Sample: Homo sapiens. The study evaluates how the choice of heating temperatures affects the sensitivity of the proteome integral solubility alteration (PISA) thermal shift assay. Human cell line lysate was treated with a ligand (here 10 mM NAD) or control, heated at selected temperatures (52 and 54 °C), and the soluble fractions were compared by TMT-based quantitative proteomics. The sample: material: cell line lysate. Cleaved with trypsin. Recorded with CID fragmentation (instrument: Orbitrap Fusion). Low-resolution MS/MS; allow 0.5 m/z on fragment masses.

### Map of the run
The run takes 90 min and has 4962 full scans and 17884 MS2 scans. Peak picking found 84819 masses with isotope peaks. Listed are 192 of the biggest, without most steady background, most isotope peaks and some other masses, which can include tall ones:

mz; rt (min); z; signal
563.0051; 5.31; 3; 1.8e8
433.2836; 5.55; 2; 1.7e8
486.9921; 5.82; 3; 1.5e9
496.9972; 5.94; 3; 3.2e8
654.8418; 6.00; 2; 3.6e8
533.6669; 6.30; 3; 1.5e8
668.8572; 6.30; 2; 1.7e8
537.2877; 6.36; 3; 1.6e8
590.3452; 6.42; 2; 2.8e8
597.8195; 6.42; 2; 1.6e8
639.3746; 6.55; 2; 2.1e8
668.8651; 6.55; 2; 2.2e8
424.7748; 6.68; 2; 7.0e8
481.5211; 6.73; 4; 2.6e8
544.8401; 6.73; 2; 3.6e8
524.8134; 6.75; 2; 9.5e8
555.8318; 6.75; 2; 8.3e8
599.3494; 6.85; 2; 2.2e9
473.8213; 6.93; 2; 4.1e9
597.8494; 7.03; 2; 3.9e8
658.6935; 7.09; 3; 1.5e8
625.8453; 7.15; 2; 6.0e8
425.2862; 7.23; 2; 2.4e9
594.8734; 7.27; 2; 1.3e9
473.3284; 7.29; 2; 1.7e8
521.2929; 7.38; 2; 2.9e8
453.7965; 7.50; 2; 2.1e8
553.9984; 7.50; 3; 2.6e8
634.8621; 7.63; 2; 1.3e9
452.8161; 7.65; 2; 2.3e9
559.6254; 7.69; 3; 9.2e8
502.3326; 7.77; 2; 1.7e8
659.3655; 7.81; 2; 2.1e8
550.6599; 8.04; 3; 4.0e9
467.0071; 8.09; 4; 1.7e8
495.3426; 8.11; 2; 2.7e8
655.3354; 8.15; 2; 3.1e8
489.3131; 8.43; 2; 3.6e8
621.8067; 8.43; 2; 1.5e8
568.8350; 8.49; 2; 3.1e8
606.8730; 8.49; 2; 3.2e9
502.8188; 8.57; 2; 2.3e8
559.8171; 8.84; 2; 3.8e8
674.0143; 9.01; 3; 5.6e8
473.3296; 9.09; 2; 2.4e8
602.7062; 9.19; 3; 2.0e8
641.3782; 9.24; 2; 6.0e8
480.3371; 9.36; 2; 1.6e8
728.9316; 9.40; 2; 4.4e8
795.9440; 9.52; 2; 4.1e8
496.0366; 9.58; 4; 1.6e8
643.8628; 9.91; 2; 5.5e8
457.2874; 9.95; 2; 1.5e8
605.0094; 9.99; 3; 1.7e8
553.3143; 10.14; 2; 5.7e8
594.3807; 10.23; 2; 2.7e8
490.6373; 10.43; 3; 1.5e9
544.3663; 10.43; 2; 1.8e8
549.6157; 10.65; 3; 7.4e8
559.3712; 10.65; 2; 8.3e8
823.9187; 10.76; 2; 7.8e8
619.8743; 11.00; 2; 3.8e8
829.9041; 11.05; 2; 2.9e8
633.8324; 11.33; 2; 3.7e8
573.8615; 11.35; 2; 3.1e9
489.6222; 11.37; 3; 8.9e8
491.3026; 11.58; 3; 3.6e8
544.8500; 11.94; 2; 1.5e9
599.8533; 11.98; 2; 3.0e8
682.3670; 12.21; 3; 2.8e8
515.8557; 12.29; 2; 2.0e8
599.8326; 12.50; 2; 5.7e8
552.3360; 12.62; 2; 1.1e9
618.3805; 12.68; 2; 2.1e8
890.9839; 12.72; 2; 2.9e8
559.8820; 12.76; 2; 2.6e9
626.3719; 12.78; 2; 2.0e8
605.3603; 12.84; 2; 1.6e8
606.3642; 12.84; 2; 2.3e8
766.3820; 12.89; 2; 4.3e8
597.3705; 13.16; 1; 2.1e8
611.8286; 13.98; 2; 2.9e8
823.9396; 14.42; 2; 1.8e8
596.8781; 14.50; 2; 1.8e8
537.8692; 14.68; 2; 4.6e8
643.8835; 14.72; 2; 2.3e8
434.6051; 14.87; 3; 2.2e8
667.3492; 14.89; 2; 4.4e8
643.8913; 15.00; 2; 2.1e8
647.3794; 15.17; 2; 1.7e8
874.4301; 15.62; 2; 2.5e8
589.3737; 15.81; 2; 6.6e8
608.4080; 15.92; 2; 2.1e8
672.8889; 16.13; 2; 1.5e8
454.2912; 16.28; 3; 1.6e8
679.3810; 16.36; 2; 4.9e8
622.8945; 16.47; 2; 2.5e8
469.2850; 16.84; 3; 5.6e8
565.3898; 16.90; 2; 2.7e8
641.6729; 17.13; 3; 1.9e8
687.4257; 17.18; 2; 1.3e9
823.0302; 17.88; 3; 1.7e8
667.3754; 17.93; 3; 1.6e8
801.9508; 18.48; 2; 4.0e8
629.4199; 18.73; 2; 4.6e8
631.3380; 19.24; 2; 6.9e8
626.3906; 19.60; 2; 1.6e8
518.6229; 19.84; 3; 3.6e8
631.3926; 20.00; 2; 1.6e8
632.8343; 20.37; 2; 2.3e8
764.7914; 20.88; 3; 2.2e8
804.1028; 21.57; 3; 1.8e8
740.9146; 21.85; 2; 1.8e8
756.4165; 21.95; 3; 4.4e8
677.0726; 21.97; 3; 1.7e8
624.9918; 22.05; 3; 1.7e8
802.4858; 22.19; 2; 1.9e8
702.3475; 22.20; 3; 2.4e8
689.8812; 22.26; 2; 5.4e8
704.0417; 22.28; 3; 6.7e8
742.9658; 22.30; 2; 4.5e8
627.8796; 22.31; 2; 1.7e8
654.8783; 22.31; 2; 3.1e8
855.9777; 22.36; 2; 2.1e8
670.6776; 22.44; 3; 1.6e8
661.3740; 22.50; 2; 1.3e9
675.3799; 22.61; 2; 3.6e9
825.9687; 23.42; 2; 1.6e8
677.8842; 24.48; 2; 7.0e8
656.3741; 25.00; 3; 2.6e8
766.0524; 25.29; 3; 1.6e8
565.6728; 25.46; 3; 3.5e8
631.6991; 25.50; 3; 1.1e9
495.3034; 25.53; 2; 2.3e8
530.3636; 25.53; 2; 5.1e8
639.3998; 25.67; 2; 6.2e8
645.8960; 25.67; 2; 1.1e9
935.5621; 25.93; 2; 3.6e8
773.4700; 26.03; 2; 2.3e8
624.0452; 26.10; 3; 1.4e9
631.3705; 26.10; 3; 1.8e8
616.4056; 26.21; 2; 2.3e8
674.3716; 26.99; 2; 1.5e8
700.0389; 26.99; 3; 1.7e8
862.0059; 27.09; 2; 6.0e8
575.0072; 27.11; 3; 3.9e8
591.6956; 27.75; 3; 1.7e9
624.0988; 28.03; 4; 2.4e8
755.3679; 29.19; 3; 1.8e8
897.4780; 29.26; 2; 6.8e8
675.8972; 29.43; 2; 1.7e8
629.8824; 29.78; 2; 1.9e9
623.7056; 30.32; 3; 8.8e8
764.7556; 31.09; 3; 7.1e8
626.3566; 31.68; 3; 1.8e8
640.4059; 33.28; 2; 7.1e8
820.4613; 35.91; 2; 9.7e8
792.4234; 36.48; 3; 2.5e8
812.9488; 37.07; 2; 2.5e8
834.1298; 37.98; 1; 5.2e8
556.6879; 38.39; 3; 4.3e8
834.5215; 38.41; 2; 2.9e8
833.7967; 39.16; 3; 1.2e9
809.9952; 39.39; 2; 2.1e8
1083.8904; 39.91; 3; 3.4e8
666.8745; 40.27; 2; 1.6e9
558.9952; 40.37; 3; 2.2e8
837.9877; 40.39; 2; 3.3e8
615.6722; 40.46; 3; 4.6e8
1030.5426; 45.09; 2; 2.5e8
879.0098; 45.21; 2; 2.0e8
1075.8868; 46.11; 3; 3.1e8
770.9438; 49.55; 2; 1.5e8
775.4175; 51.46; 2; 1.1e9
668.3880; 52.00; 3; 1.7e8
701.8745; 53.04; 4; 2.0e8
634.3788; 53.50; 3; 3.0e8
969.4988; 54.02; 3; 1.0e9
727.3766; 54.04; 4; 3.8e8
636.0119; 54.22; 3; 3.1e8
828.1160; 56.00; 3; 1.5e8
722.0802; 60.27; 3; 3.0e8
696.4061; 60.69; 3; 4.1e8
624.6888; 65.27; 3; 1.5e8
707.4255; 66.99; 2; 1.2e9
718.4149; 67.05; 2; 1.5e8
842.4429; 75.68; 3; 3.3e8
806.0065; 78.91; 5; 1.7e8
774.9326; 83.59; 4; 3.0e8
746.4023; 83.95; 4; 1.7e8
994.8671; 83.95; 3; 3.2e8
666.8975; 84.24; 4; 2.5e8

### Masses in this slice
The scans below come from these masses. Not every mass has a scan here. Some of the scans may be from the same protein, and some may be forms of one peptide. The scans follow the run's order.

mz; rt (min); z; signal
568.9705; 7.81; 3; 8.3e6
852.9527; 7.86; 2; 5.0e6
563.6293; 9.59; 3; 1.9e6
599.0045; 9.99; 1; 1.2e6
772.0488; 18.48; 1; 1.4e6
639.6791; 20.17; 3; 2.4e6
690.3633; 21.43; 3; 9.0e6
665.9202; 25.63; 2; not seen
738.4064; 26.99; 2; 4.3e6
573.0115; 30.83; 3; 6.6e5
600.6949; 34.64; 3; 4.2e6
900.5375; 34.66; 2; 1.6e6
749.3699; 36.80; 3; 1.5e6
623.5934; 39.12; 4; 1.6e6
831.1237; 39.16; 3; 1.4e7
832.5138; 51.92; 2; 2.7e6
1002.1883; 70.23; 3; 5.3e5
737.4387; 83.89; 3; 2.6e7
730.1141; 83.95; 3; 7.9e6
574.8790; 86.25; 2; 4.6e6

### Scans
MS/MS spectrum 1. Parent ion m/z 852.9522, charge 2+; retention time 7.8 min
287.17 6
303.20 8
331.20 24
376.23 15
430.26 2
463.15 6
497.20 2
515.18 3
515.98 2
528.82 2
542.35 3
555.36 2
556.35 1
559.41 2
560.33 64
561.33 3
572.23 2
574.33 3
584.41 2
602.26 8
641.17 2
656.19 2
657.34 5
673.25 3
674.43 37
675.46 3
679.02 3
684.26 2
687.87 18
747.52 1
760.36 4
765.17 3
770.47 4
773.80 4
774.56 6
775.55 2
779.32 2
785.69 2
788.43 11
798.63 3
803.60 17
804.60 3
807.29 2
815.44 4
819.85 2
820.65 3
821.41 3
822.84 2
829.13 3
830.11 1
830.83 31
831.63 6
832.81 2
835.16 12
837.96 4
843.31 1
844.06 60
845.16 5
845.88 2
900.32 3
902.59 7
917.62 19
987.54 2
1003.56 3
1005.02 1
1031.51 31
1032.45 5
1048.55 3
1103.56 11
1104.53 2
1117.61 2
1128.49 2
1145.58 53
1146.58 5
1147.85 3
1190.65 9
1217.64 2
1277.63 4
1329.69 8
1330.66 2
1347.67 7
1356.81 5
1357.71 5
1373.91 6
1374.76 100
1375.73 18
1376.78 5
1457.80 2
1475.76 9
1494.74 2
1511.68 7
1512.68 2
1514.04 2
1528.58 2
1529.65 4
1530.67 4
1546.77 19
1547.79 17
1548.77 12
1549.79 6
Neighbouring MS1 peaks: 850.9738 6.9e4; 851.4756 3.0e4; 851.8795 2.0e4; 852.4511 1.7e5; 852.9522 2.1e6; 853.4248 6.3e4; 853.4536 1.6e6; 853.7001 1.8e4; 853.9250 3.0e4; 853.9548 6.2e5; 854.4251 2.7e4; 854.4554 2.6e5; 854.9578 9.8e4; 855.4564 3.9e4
Annotated peaks: 1374.76 is y10 | 560.33 is y3 | 844.06 is precursor-18^2 | 1145.58 is b8 | 674.43 is y4 | 1031.51 is b7 | 331.20 is b1 | 917.62 is y6 | 687.87 is y10^2 | 1375.73 is y10 iso1 | 803.60 is y5 | 376.23 is y1 | 1103.56 is y7 | 788.43 is b5 | 1190.65 is y8 | 1329.69 is b10 | 303.20 is a1 | 602.26 is b4 | 902.59 is b6 | 1032.45 is b7 iso1 | 1146.58 is b8 iso1 | 1357.71 is y10-17 | 657.34 is y4-17 | 1277.63 is y9 | 770.47 is b5-18 | 542.35 is y3-18 | 675.46 is y4 iso1 | 804.60 is y5 iso1 | 561.33 is y3 iso1 | 515.18 is b3 | 574.33 is a4 | 1003.56 is a7 | 1117.61 is a8 | 1104.53 is y7 iso1 | 1330.66 is b10 iso1
Proposed peptide: [+229.1629]-TPSSWNENPSK[+229.1629]
Chance of being right: 0.99

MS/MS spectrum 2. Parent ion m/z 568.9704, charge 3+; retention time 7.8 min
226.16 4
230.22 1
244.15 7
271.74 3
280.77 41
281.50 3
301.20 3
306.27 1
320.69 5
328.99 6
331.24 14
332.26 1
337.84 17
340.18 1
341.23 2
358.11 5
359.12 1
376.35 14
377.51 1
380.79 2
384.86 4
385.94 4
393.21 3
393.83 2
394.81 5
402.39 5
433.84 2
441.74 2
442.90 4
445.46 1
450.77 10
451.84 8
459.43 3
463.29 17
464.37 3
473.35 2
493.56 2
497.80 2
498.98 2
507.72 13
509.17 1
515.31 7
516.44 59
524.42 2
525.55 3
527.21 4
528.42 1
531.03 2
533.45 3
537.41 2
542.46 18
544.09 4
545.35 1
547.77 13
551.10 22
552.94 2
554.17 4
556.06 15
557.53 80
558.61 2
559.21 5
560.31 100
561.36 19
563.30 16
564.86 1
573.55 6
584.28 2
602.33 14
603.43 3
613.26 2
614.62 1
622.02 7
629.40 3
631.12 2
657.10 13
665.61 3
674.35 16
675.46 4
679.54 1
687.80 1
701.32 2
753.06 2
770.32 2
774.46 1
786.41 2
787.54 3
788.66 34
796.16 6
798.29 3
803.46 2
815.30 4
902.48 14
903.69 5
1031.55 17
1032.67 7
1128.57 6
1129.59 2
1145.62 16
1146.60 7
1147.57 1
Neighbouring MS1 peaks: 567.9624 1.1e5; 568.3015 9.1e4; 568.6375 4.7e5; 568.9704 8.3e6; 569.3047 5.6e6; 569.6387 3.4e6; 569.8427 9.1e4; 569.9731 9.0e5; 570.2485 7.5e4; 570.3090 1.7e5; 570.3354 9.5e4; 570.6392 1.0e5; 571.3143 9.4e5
The same neutral mass as scan 1, at another charge and at about the same time. Shared peaks include that scan's b4, b6, b7, b8, y1, y3, y4 and y5.
Annotated peaks: 560.31 is y3 | 516.44 is b7^2 | 280.77 is y3^2 | 561.36 is y3 iso1 | 542.46 is y3-18 | 337.84 is y4^2 | 463.29 is y2 | 1031.55 is b7 | 674.35 is y4 | 563.30 is precursor-18^3 | 1145.62 is b8 | 331.24 is b1 | 902.48 is b6 | 376.35 is y1 | 602.33 is b4 | 507.72 is b7-18^2 or b7-17^2 | 1146.60 is b8 iso1 | 1032.67 is b7 iso1 | 515.31 is b3 | 1128.57 is b8-17 | 394.81 is b5^2 | 402.39 is y5^2 | 675.46 is y4 iso1 | 459.43 is y6^2 | 464.37 is y2 iso1 | 603.43 is b4 iso1 | 803.46 is y5 | 1129.59 is b8-17 iso1 | 377.51 is y1 iso1
Proposed peptide: [+229.1629]-TPSSWNENPSK[+229.1629]
Chance of being right: 0.99

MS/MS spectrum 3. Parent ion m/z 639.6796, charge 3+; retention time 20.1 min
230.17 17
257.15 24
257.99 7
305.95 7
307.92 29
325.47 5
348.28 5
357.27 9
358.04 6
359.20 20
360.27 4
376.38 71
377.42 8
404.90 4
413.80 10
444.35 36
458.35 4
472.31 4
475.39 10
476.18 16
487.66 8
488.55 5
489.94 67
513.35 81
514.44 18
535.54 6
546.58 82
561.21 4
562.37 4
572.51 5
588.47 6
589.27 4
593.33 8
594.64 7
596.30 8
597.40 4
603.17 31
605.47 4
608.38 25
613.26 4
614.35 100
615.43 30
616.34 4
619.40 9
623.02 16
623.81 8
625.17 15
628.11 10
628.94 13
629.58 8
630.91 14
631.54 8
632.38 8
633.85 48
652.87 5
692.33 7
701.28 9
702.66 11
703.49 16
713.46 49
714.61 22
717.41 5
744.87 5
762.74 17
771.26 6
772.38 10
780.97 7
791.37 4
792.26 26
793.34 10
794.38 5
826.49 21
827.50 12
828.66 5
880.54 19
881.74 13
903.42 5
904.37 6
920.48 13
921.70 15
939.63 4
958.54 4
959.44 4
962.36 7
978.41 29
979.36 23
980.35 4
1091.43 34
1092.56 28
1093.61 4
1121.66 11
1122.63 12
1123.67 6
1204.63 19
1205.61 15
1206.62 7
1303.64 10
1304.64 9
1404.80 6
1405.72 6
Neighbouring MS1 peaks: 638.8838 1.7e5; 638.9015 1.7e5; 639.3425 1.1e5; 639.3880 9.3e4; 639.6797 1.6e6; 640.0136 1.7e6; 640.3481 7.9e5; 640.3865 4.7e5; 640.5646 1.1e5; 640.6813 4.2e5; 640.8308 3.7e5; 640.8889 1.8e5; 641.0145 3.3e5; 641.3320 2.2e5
Annotated peaks: 614.35 is y3 | 546.58 is b6^2 | 513.35 is y2 | 376.38 is y1 | 489.94 is b5^2 | 713.46 is y4 | 633.85 is precursor-18^3 | 444.35 is a2 | 1091.43 is b6 | 603.17 is b7^2 | 615.43 is y3 iso1 | 978.41 is b5 | 307.92 is y3^2 or y6-18^3 | 1092.56 is b6 iso1 | 792.26 is b4 | 257.15 is y2^2 | 979.36 is b5 iso1 | 714.61 is y4 iso1 | 826.49 is y5 | 1204.63 is b7 | 514.44 is y2 iso1 | 1205.61 is b7 iso1 | 827.50 is y5 iso1 | 413.80 is y5^2 | 1303.64 is b8 | 793.34 is b4 iso1 | 1304.64 is b8 iso1 | 357.27 is y4^2 | 596.30 is y3-18 | 377.42 is y1 iso1 | 1404.80 is b9 | 1405.72 is b9 iso1 | 939.63 is y6 | 472.31 is b2
Proposed peptide: [+229.1629]-QNC[+57.0215]C[+57.0215]WLLVTHK[+229.1629]
Chance of being right: 0.99

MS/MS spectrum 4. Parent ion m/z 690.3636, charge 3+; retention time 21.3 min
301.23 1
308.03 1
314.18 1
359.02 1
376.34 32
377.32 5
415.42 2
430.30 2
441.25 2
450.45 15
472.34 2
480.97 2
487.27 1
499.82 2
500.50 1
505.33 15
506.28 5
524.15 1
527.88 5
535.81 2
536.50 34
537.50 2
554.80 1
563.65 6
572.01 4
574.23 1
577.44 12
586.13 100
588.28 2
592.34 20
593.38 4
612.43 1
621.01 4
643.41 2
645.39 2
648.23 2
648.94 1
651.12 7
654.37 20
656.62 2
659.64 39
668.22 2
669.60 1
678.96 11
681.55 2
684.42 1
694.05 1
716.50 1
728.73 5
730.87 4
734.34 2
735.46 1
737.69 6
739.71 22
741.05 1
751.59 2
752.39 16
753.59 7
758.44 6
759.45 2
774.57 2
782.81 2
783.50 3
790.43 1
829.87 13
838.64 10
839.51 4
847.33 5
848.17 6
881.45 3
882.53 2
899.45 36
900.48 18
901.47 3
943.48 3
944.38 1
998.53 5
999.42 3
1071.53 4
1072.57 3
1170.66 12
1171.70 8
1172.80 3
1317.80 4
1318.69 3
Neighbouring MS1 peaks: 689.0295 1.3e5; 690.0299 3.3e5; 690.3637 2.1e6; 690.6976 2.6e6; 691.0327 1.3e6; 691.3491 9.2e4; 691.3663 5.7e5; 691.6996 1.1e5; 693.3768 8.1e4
Annotated peaks: 586.13 is b10^2 | 659.64 is b11^2 | 899.45 is y5 | 536.50 is b9^2 | 376.34 is y1 | 739.71 is b12^2 | 592.34 is y3 | 900.48 is y5 iso1 | 752.39 is y4 | 450.45 is y5^2 | 505.33 is y2 | 1170.66 is b10 | 838.64 is b14-18^2 | 1171.70 is b10 iso1 | 758.44 is b6 | 377.32 is y1 iso1 | 847.33 is b14^2 | 506.28 is y2 iso1 | 998.53 is y6 | 1071.53 is b9 | 1317.80 is b11 | 593.38 is y3 iso1 | 621.01 is y8^2 | 1318.69 is b11 iso1 | 943.48 is b8 | 1072.57 is b9 iso1 | 881.45 is y5-18 | 999.42 is y6 iso1 | 415.42 is b7^2 | 759.45 is b6 iso1 | 499.82 is y6^2 | 645.39 is b5 | 882.53 is y5-18 iso1 | 944.38 is b8 iso1
Proposed peptide: [+229.1629]-AEGTGLANQVFC[+57.0215]SEK[+229.1629]
Chance of being right: 0.99

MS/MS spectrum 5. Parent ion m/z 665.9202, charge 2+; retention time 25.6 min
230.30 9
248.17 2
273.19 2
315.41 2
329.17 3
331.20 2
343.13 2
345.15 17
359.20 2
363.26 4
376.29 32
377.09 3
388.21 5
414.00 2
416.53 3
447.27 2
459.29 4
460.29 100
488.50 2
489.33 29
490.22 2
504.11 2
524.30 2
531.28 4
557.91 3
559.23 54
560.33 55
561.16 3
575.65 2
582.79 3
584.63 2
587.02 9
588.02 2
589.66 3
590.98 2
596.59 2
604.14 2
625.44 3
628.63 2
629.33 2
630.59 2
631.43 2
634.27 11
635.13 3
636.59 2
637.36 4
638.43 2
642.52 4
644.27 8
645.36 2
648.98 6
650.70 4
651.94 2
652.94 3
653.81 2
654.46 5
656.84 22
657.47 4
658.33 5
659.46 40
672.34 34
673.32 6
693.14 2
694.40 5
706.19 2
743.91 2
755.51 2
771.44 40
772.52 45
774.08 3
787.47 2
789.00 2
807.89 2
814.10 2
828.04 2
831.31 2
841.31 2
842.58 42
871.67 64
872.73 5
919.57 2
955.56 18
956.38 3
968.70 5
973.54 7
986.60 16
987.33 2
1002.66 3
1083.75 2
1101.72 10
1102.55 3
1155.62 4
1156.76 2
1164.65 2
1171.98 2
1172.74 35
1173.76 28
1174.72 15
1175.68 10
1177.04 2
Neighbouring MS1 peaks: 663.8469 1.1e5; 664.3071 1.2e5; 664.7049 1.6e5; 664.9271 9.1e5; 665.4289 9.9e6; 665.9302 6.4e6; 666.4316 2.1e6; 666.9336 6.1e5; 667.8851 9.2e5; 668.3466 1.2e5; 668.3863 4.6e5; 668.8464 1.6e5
Annotated peaks: 460.29 is b2 | 871.67 is y6 | 560.33 is y3 | 559.23 is b3 | 772.52 is y5 | 842.58 is b6 | 659.46 is y4 | 771.44 is b5 | 672.34 is b4 | 376.29 is y1 | 489.33 is y2 | 656.84 is precursor-18^2 | 955.56 is b7 | 345.15 is b1 | 986.60 is y7 | 673.32 is b4 iso1 | 968.70 is y7-18 | 872.73 is y6 iso1 | 642.52 is y4-17 | 531.28 is a3 | 956.38 is b7 iso1 | 561.16 is y3 iso1 | 755.51 is y5-17 | 490.22 is y2 iso1
Proposed peptide: [+229.1629]-DDVIVALK[+229.1629]
Chance of being right: 0.99

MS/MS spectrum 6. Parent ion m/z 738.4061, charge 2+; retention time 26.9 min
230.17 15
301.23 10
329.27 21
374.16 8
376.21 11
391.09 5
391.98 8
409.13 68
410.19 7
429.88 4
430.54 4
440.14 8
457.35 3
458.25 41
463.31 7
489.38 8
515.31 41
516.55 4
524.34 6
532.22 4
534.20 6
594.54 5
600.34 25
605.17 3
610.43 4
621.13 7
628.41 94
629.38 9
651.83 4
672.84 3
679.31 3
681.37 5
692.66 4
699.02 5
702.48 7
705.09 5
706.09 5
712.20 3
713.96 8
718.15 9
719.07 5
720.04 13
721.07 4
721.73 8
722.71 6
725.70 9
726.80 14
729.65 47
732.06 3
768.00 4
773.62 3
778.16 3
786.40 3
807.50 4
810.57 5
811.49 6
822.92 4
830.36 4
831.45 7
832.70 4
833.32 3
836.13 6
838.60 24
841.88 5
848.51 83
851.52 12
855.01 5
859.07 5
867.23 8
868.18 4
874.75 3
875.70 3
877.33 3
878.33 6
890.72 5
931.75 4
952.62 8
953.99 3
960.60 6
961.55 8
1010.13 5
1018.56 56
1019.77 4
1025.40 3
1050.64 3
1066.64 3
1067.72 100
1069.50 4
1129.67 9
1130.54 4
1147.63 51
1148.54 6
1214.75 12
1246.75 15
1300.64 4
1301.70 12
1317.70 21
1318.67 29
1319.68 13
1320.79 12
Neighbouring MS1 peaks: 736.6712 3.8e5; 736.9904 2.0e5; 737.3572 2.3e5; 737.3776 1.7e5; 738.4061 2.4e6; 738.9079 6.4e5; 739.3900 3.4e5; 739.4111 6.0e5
Annotated peaks: 1067.72 is b8 | 628.41 is b4 | 848.51 is y7 | 409.13 is y3 | 1018.56 is y9 | 1147.63 is y10 | 729.65 is precursor-18^2 | 458.25 is b2 | 515.31 is b3 | 600.34 is a4 | 838.60 is b6 | 329.27 is b1 | 1214.75 is b9 | 1301.70 is b10 | 376.21 is y6^2 | 301.23 is a1 | 629.38 is b4 iso1 | 1129.67 is y10-18 | 952.62 is b7 | 961.55 is y8 | 831.45 is y7-17 | 410.19 is y3 iso1 | 1148.54 is y10 iso1 | 524.34 is y4 | 810.57 is a6 | 610.43 is b4-18 | 830.36 is y7-18 | 1050.64 is b8-17
Proposed peptide: [+229.1629]-VEGLPINDFSR
Chance of being right: 0.99

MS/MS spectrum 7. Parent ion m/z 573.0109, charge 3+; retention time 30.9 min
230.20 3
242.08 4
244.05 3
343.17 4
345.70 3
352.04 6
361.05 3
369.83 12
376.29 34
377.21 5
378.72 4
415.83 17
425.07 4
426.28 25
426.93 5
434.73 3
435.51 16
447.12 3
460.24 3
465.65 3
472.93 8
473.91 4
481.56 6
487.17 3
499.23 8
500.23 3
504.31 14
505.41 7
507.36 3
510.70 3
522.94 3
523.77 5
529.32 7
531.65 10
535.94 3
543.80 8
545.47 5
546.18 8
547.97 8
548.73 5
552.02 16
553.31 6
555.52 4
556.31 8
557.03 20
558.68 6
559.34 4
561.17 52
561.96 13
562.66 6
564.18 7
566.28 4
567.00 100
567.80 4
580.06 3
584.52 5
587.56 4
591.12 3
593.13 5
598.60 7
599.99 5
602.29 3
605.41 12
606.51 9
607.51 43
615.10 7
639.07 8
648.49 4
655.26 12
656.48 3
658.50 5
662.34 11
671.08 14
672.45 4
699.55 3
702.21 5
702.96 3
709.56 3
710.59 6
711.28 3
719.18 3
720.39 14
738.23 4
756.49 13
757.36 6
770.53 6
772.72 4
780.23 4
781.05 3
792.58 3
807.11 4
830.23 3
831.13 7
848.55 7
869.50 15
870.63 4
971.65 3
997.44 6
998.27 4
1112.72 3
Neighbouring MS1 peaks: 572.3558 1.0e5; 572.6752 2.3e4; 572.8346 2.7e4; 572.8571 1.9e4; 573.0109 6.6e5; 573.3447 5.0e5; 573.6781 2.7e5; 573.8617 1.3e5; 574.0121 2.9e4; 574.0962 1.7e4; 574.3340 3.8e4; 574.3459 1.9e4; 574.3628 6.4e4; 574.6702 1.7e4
Annotated peaks: 567.00 is precursor-18^3 | 607.51 is b10^2 | 376.29 is y1 | 426.28 is b7-18^2 | 557.03 is b9^2 | 435.51 is b7^2 | 869.50 is b7 | 504.31 is y2 | 720.39 is y4 | 756.49 is b6 | 605.41 is y3 | 369.83 is b6-18^2 | 662.34 is b11-18^2 | 531.65 is y7^2 | 757.36 is b6 iso1 | 377.21 is y1 iso1 | 870.63 is b7 iso1 | 1112.72 is b9
Proposed peptide: [+229.1629]-AGLLATLQDTQK[+229.1629]
Chance of being right: 0.90

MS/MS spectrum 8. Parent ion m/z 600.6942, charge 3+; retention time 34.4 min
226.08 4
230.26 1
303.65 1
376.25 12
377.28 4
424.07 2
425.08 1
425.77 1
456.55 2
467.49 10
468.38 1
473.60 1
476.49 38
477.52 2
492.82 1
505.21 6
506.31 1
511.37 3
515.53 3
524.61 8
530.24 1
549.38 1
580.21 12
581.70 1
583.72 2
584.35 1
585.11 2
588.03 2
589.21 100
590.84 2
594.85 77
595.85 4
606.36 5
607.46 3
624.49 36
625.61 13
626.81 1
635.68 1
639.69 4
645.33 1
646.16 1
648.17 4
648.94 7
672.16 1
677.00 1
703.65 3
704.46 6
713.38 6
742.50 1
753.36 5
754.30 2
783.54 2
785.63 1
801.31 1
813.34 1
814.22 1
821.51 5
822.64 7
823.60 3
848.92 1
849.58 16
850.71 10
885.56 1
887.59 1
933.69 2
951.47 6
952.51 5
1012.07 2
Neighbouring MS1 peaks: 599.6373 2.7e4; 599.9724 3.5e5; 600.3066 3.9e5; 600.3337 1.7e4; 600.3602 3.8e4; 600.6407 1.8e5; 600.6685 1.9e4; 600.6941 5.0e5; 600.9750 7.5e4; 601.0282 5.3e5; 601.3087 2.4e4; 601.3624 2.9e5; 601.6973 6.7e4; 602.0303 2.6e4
Annotated peaks: 589.21 is y8^2 | 594.85 is precursor-18^3 | 476.49 is y6^2 | 624.49 is b4 | 849.58 is b6 | 625.61 is b4 iso1 | 376.25 is y1 | 580.21 is y8-17^2 or y8-18^2 | 850.71 is b6 iso1 | 467.49 is y6-18^2 | 524.61 is b8^2 | 505.21 is y2 | 951.47 is y6 | 753.36 is y4 | 511.37 is b3 | 754.30 is y4 iso1 | 506.31 is y2 iso1
Proposed peptide: [+229.1629]-PALIPQPTFTEK[+229.1629]
Chance of being right: 0.99

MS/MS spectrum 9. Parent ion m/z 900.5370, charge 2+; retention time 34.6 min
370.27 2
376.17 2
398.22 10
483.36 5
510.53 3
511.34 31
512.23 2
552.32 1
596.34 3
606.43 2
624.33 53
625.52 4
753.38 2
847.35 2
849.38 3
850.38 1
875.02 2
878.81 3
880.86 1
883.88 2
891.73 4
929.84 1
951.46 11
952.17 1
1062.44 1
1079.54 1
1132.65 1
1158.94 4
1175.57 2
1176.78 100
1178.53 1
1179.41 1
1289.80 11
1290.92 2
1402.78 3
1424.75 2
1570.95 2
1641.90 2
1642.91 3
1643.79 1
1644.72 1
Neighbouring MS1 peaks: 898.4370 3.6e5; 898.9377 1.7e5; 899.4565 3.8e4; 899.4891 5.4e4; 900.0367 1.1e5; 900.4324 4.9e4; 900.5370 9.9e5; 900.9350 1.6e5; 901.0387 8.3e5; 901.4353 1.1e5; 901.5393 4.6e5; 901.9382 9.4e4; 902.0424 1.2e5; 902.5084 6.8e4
Same neutral mass as scan 8, at another charge and at about the same time. Recurring here: that scan's b3, b4, b6, y4 and y6.
Annotated peaks: 1176.78 is y8 | 624.33 is b4 | 511.34 is b3 | 1289.80 is y9 | 951.46 is y6 | 398.22 is b2 | 483.36 is a3 | 891.73 is precursor-18^2 | 625.52 is b4 iso1 | 596.34 is a4 | 849.38 is b6 | 1402.78 is y10 | 753.38 is y4 | 370.27 is a2 | 1424.75 is b11 | 512.23 is b3 iso1 | 1290.92 is y9 iso1 | 850.38 is b6 iso1
Proposed peptide: [+229.1629]-PALIPQPTFTEK[+229.1629]
Chance of being right: 0.99

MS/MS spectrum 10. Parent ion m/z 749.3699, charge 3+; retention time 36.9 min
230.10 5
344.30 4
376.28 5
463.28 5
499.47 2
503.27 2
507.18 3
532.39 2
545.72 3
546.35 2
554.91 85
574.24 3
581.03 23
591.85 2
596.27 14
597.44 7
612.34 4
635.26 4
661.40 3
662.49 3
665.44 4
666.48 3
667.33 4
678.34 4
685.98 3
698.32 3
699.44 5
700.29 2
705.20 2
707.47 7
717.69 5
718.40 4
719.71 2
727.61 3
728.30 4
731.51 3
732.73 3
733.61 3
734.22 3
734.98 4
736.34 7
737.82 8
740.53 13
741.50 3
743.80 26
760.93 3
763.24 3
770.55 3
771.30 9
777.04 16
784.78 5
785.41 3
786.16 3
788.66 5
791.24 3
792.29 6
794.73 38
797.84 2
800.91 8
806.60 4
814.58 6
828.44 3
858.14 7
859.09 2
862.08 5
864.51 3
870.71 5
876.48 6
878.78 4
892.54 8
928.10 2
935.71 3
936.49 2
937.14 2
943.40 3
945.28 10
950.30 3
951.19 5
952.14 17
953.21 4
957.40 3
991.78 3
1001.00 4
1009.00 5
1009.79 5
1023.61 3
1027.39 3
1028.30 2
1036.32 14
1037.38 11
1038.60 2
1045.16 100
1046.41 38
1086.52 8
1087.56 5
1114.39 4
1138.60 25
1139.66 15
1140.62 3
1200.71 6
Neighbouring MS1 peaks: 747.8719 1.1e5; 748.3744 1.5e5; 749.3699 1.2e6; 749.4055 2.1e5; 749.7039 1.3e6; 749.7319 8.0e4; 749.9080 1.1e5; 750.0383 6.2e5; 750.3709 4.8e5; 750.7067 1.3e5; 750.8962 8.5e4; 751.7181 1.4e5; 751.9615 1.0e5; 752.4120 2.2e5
Annotated peaks: none
Proposed peptide: none found

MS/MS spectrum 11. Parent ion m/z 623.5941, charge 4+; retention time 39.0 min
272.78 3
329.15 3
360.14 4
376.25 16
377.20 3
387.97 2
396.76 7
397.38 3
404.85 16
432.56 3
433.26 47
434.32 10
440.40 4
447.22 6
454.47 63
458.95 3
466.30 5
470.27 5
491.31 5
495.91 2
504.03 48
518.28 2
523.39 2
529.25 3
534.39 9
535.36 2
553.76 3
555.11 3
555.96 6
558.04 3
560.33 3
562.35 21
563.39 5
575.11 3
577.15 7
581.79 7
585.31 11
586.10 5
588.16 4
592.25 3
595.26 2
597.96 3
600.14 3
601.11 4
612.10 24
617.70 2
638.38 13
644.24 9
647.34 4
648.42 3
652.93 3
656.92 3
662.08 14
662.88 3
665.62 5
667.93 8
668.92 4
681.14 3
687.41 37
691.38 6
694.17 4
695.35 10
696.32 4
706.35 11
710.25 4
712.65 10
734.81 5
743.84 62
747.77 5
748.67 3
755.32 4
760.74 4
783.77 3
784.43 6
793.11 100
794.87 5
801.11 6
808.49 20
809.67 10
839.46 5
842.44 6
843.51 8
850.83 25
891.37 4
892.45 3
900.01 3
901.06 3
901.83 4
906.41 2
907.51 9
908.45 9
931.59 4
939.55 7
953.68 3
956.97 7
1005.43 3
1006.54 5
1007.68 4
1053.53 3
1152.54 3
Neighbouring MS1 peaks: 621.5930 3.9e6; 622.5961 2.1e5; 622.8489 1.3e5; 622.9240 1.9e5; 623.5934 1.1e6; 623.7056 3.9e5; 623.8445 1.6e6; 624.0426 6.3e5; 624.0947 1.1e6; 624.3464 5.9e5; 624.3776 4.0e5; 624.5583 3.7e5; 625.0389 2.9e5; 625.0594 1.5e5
Annotated peaks: 793.11 is y12^2 | 454.47 is b7^2 | 743.84 is y11^2 | 504.03 is b8^2 | 433.26 is y2 | 850.83 is b14^2 | 562.35 is y3 | 808.49 is b6 | 404.85 is b6^2 | 376.25 is y1 | 662.08 is y10^2 | 638.38 is b4 | 585.31 is b9^2 | 809.67 is b6 iso1 | 695.35 is b5 | 434.32 is y2 iso1 | 907.51 is b7 | 581.79 is y9^2 | 691.38 is y4 | 563.39 is y3 iso1 | 1006.54 is b8 | 1007.68 is b8 iso1 | 696.32 is b5 iso1 | 377.20 is y1 iso1 | 329.15 is b1 | 523.39 is b3
Proposed peptide: [+229.1629]-VPPN[+0.9840]GLVVYC[+57.0215]GTIVTEEGK[+229.1629]
Chance of being right: 0.98

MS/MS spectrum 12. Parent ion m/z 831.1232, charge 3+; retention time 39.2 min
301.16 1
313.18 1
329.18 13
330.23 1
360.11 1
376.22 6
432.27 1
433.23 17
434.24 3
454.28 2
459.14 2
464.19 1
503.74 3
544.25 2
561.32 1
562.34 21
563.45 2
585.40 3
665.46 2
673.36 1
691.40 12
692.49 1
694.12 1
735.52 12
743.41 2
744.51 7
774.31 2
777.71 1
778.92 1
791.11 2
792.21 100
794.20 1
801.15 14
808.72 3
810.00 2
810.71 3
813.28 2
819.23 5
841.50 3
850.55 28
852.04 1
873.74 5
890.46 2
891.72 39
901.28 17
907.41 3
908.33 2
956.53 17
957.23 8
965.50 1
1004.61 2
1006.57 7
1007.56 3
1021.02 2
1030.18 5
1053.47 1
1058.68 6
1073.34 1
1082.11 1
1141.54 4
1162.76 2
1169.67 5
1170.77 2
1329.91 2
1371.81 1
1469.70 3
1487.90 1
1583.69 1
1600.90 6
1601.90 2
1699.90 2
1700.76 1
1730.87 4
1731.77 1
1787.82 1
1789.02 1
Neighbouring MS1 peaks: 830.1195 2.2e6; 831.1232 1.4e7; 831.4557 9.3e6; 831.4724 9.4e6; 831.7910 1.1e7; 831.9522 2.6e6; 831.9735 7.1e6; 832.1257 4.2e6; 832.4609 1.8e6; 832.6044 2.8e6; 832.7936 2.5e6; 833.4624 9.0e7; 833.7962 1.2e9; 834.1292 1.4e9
The same neutral mass as scan 11, at another charge and at about the same time. The peaks in common include scan 11's b8, b8^2, b9^2, b14^2, y1, y2, y3 and y4.
Annotated peaks: 891.72 is b15-18^2 | 850.55 is b14^2 | 562.34 is y3 | 956.53 is b16-18^2 | 901.28 is b15^2 | 433.23 is y2 | 801.15 is b13^2 | 329.18 is b1 | 691.40 is y4 | 735.52 is b12-18^2 | 744.51 is b12^2 | 1006.57 is b8 | 1058.68 is b18^2 | 376.22 is y1 | 1600.90 is b13 | 1169.67 is b9 | 1030.18 is b17^2 | 907.41 is b7 | 841.50 is b14-18^2 | 503.74 is b8^2 | 1007.56 is b8 iso1 | 585.40 is b9^2 | 434.24 is y2 iso1 | 1469.70 is b12-18 | 1021.02 is b17-18^2 | 1699.90 is b14 | 1601.90 is b13 iso1 | 1170.77 is b9 iso1 | 774.31 is y5-18 | 563.45 is y3 iso1 | 908.33 is b7 iso1 | 1700.76 is b14 iso1 | 692.49 is y4 iso1
Proposed peptide: [+229.1629]-VPPN[+0.9840]GLVVYC[+57.0215]GTIVTEEGK[+229.1629]
Chance of being right: 0.90

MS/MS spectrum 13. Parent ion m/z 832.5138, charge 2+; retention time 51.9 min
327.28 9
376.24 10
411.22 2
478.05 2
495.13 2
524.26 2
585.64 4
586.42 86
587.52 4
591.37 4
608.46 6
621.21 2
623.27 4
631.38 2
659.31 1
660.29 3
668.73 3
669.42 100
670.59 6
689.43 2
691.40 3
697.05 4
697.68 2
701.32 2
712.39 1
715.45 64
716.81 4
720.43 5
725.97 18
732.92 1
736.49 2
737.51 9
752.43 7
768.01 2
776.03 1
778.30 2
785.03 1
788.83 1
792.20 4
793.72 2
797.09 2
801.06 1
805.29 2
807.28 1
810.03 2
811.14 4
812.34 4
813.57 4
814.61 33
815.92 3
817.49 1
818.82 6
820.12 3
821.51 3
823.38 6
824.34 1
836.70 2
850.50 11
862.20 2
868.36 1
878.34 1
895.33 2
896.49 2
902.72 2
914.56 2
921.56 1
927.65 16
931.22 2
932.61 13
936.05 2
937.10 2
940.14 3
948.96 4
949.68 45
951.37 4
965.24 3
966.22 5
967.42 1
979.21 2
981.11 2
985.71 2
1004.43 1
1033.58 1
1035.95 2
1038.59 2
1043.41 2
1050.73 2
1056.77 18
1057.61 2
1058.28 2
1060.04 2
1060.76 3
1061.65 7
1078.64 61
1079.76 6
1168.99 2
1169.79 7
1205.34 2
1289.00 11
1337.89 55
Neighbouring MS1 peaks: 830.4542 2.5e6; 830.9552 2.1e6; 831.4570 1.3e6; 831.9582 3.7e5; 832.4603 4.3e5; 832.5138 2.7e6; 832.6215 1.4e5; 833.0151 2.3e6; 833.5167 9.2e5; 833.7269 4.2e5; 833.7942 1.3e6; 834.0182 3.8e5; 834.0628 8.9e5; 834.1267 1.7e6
Annotated peaks: 669.42 is y10^2 | 586.42 is y3 | 715.45 is y4 | 1078.64 is b10 | 1337.89 is y10 | 949.68 is b9 | 814.61 is y5 | 1056.77 is y7 | 725.97 is y11^2 | 927.65 is y6 | 932.61 is b9-17 | 1289.00 is b12 | 850.50 is b8 | 376.24 is y1 | 327.28 is b3 | 737.51 is b7 | 1061.65 is b10-17 | 1169.79 is y8 | 1079.76 is b10 iso1 | 608.46 is b6 | 720.43 is b7-17 | 587.52 is y3 iso1 | 591.37 is b6-17 | 1060.76 is b10-18 | 1057.61 is y7 iso1
Proposed peptide: NVIPALELVEPIK[+229.1629]
Chance of being right: 0.99

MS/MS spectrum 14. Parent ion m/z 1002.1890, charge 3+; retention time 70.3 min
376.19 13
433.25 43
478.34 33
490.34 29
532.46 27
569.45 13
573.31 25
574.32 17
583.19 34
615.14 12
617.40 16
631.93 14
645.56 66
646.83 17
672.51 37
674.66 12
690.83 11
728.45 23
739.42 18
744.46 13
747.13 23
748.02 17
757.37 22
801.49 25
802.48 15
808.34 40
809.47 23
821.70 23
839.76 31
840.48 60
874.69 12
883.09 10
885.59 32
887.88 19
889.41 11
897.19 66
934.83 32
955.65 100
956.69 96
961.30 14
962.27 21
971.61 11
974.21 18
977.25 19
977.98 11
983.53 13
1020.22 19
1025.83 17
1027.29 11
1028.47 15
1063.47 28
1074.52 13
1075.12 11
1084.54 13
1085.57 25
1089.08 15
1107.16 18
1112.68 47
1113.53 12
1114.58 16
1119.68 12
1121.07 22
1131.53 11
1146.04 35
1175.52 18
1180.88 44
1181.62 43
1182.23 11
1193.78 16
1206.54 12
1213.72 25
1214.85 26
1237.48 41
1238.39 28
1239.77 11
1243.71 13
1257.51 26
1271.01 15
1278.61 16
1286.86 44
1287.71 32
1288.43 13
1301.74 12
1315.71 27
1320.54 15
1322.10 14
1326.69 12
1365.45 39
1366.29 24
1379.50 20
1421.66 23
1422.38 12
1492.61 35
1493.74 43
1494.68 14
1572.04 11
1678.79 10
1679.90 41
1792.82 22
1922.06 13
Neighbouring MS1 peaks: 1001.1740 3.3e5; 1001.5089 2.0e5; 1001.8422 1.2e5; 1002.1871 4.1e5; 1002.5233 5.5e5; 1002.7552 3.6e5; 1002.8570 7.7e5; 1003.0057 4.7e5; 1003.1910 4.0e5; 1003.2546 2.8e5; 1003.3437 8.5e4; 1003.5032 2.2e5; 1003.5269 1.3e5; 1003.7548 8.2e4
Annotated peaks: 955.65 is y8 | 645.56 is y4 | 1286.86 is b21^2 | 1180.88 is y19^2 or b19^2 | 433.25 is y2 | 1237.48 is b20^2 or y21^2 | 808.34 is b5 | 1492.61 is b11 | 478.34 is y8^2 | 839.76 is b12^2 | 532.46 is y3 | 801.49 is y6 | 1213.72 is y10 | 747.13 is b11^2 | 809.47 is b5 iso1 | 757.37 is y12^2 | 1379.50 is b10 | 1025.83 is b15^2 | 802.48 is y6 iso1 | 961.30 is b14^2 | 744.46 is y5 | 376.19 is y1 | 1084.54 is y9 | 1326.69 is y11 | 1678.79 is b12
Proposed peptide: [+229.1629]-WDGGYPDPDFLWIEEPGGVIVGK[+229.1629]
Chance of being right: 0.99

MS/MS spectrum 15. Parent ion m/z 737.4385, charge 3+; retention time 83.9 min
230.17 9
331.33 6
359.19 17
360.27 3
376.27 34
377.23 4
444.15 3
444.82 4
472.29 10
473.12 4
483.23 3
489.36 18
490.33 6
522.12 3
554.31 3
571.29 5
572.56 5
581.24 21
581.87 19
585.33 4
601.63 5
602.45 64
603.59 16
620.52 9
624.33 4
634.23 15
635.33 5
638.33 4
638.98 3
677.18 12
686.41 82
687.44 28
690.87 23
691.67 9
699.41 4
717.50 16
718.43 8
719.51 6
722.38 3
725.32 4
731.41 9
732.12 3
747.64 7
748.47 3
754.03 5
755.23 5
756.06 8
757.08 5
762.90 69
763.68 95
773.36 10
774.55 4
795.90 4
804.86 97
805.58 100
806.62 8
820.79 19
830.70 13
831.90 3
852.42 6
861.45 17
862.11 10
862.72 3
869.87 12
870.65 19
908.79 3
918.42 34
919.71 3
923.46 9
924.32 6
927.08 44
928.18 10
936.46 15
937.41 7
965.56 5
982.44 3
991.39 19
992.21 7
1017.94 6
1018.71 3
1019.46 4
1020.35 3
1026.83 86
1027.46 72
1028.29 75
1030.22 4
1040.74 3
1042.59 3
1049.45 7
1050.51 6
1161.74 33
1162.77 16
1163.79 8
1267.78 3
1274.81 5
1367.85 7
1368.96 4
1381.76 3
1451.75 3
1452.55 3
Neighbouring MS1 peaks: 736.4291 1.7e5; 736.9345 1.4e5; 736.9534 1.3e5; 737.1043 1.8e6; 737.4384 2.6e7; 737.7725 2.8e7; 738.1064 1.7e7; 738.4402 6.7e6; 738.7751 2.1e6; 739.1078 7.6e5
Annotated peaks: none
Proposed peptide: unassigned

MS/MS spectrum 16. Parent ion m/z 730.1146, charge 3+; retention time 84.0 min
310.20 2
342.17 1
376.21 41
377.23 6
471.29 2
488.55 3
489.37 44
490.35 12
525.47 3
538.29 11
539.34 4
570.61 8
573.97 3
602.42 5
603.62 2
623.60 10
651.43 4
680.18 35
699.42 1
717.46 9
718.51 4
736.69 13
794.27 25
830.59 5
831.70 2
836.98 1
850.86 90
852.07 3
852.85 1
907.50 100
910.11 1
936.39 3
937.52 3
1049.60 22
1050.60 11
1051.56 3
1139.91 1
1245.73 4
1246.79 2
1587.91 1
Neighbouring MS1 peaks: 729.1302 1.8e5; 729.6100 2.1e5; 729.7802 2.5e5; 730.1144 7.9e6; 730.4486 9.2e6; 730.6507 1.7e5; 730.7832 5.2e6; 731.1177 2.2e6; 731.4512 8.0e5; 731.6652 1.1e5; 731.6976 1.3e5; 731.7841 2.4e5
Annotated peaks: 907.50 is b14^2 | 850.86 is b13^2 | 489.37 is y2 | 376.21 is y1 | 680.18 is b10^2 | 794.27 is b12^2 | 1049.60 is b7 | 736.69 is b11^2 | 490.35 is y2 iso1 | 1050.60 is b7 iso1 | 623.60 is b9^2 | 717.46 is y4 | 570.61 is y8^2 | 377.23 is y1 iso1 | 602.42 is y3 | 830.59 is y5 | 718.51 is y4 iso1 | 1245.73 is b9 | 936.39 is b6 | 573.97 is b8^2 | 525.47 is b7^2 | 1246.79 is b9 iso1 | 831.70 is y5 iso1
Proposed peptide: [+229.1629]-EIVDSYLPVILDIIK[+229.1629]
Chance of being right: 0.99

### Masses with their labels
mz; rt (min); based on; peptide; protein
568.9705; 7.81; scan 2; [+229.1629]-TPSSWNENPSK[+229.1629]; TNRC6B
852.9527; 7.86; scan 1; [+229.1629]-TPSSWNENPSK[+229.1629]; TNRC6B
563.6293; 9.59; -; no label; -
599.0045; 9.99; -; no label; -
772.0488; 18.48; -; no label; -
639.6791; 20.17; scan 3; [+229.1629]-QNC[+57.0215]C[+57.0215]WLLVTHK[+229.1629]; TYW3
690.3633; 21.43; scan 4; [+229.1629]-AEGTGLANQVFC[+57.0215]SEK[+229.1629]; BICD2
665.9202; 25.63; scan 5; [+229.1629]-DDVIVALK[+229.1629]; TYW3
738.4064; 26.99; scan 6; [+229.1629]-VEGLPINDFSR; MDH1
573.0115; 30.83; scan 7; [+229.1629]-AGLLATLQDTQK[+229.1629]; BICD2 (or a close relative)
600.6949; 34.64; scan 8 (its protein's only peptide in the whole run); [+229.1629]-PALIPQPTFTEK[+229.1629]; NUP107 (rests on one peptide)
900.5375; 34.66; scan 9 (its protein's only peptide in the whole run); [+229.1629]-PALIPQPTFTEK[+229.1629]; NUP107 (rests on one peptide)
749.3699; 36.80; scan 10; no label; -
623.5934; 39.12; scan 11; [+229.1629]-VPPN[+0.9840]GLVVYC[+57.0215]GTIVTEEGK[+229.1629]; ETF1
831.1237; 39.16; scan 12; [+229.1629]-VPPN[+0.9840]GLVVYC[+57.0215]GTIVTEEGK[+229.1629]; ETF1
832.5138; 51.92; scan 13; NVIPALELVEPIK[+229.1629]; PSAP
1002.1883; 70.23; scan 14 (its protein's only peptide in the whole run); [+229.1629]-WDGGYPDPDFLWIEEPGGVIVGK[+229.1629]; VSIG10 (rests on one peptide)
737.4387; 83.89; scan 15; no label; -
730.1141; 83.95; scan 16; [+229.1629]-EIVDSYLPVILDIIK[+229.1629]; PSAP
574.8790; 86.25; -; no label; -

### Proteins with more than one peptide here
- Scans 3 and 5: 2 peptides of tRNA wybutosine-synthesizing protein 3 homolog (TYW3, Q6IPR3). These scans cover residues 68-78 and 83-90 of its 259 residues.
- Scans 4 and 7: 2 peptides of Isoform 2 of Protein bicaudal D homolog 2 (BICD2, Q8TD16-2). These scans cover residues 360-371 and 835-849 of its 855 residues. 1 of the peptides could also come from a close relative.
- Scans 13 and 16: 2 peptides of Prosaposin (PSAP, P07602). These scans cover residues 108-122 and 291-303 of its 524 residues.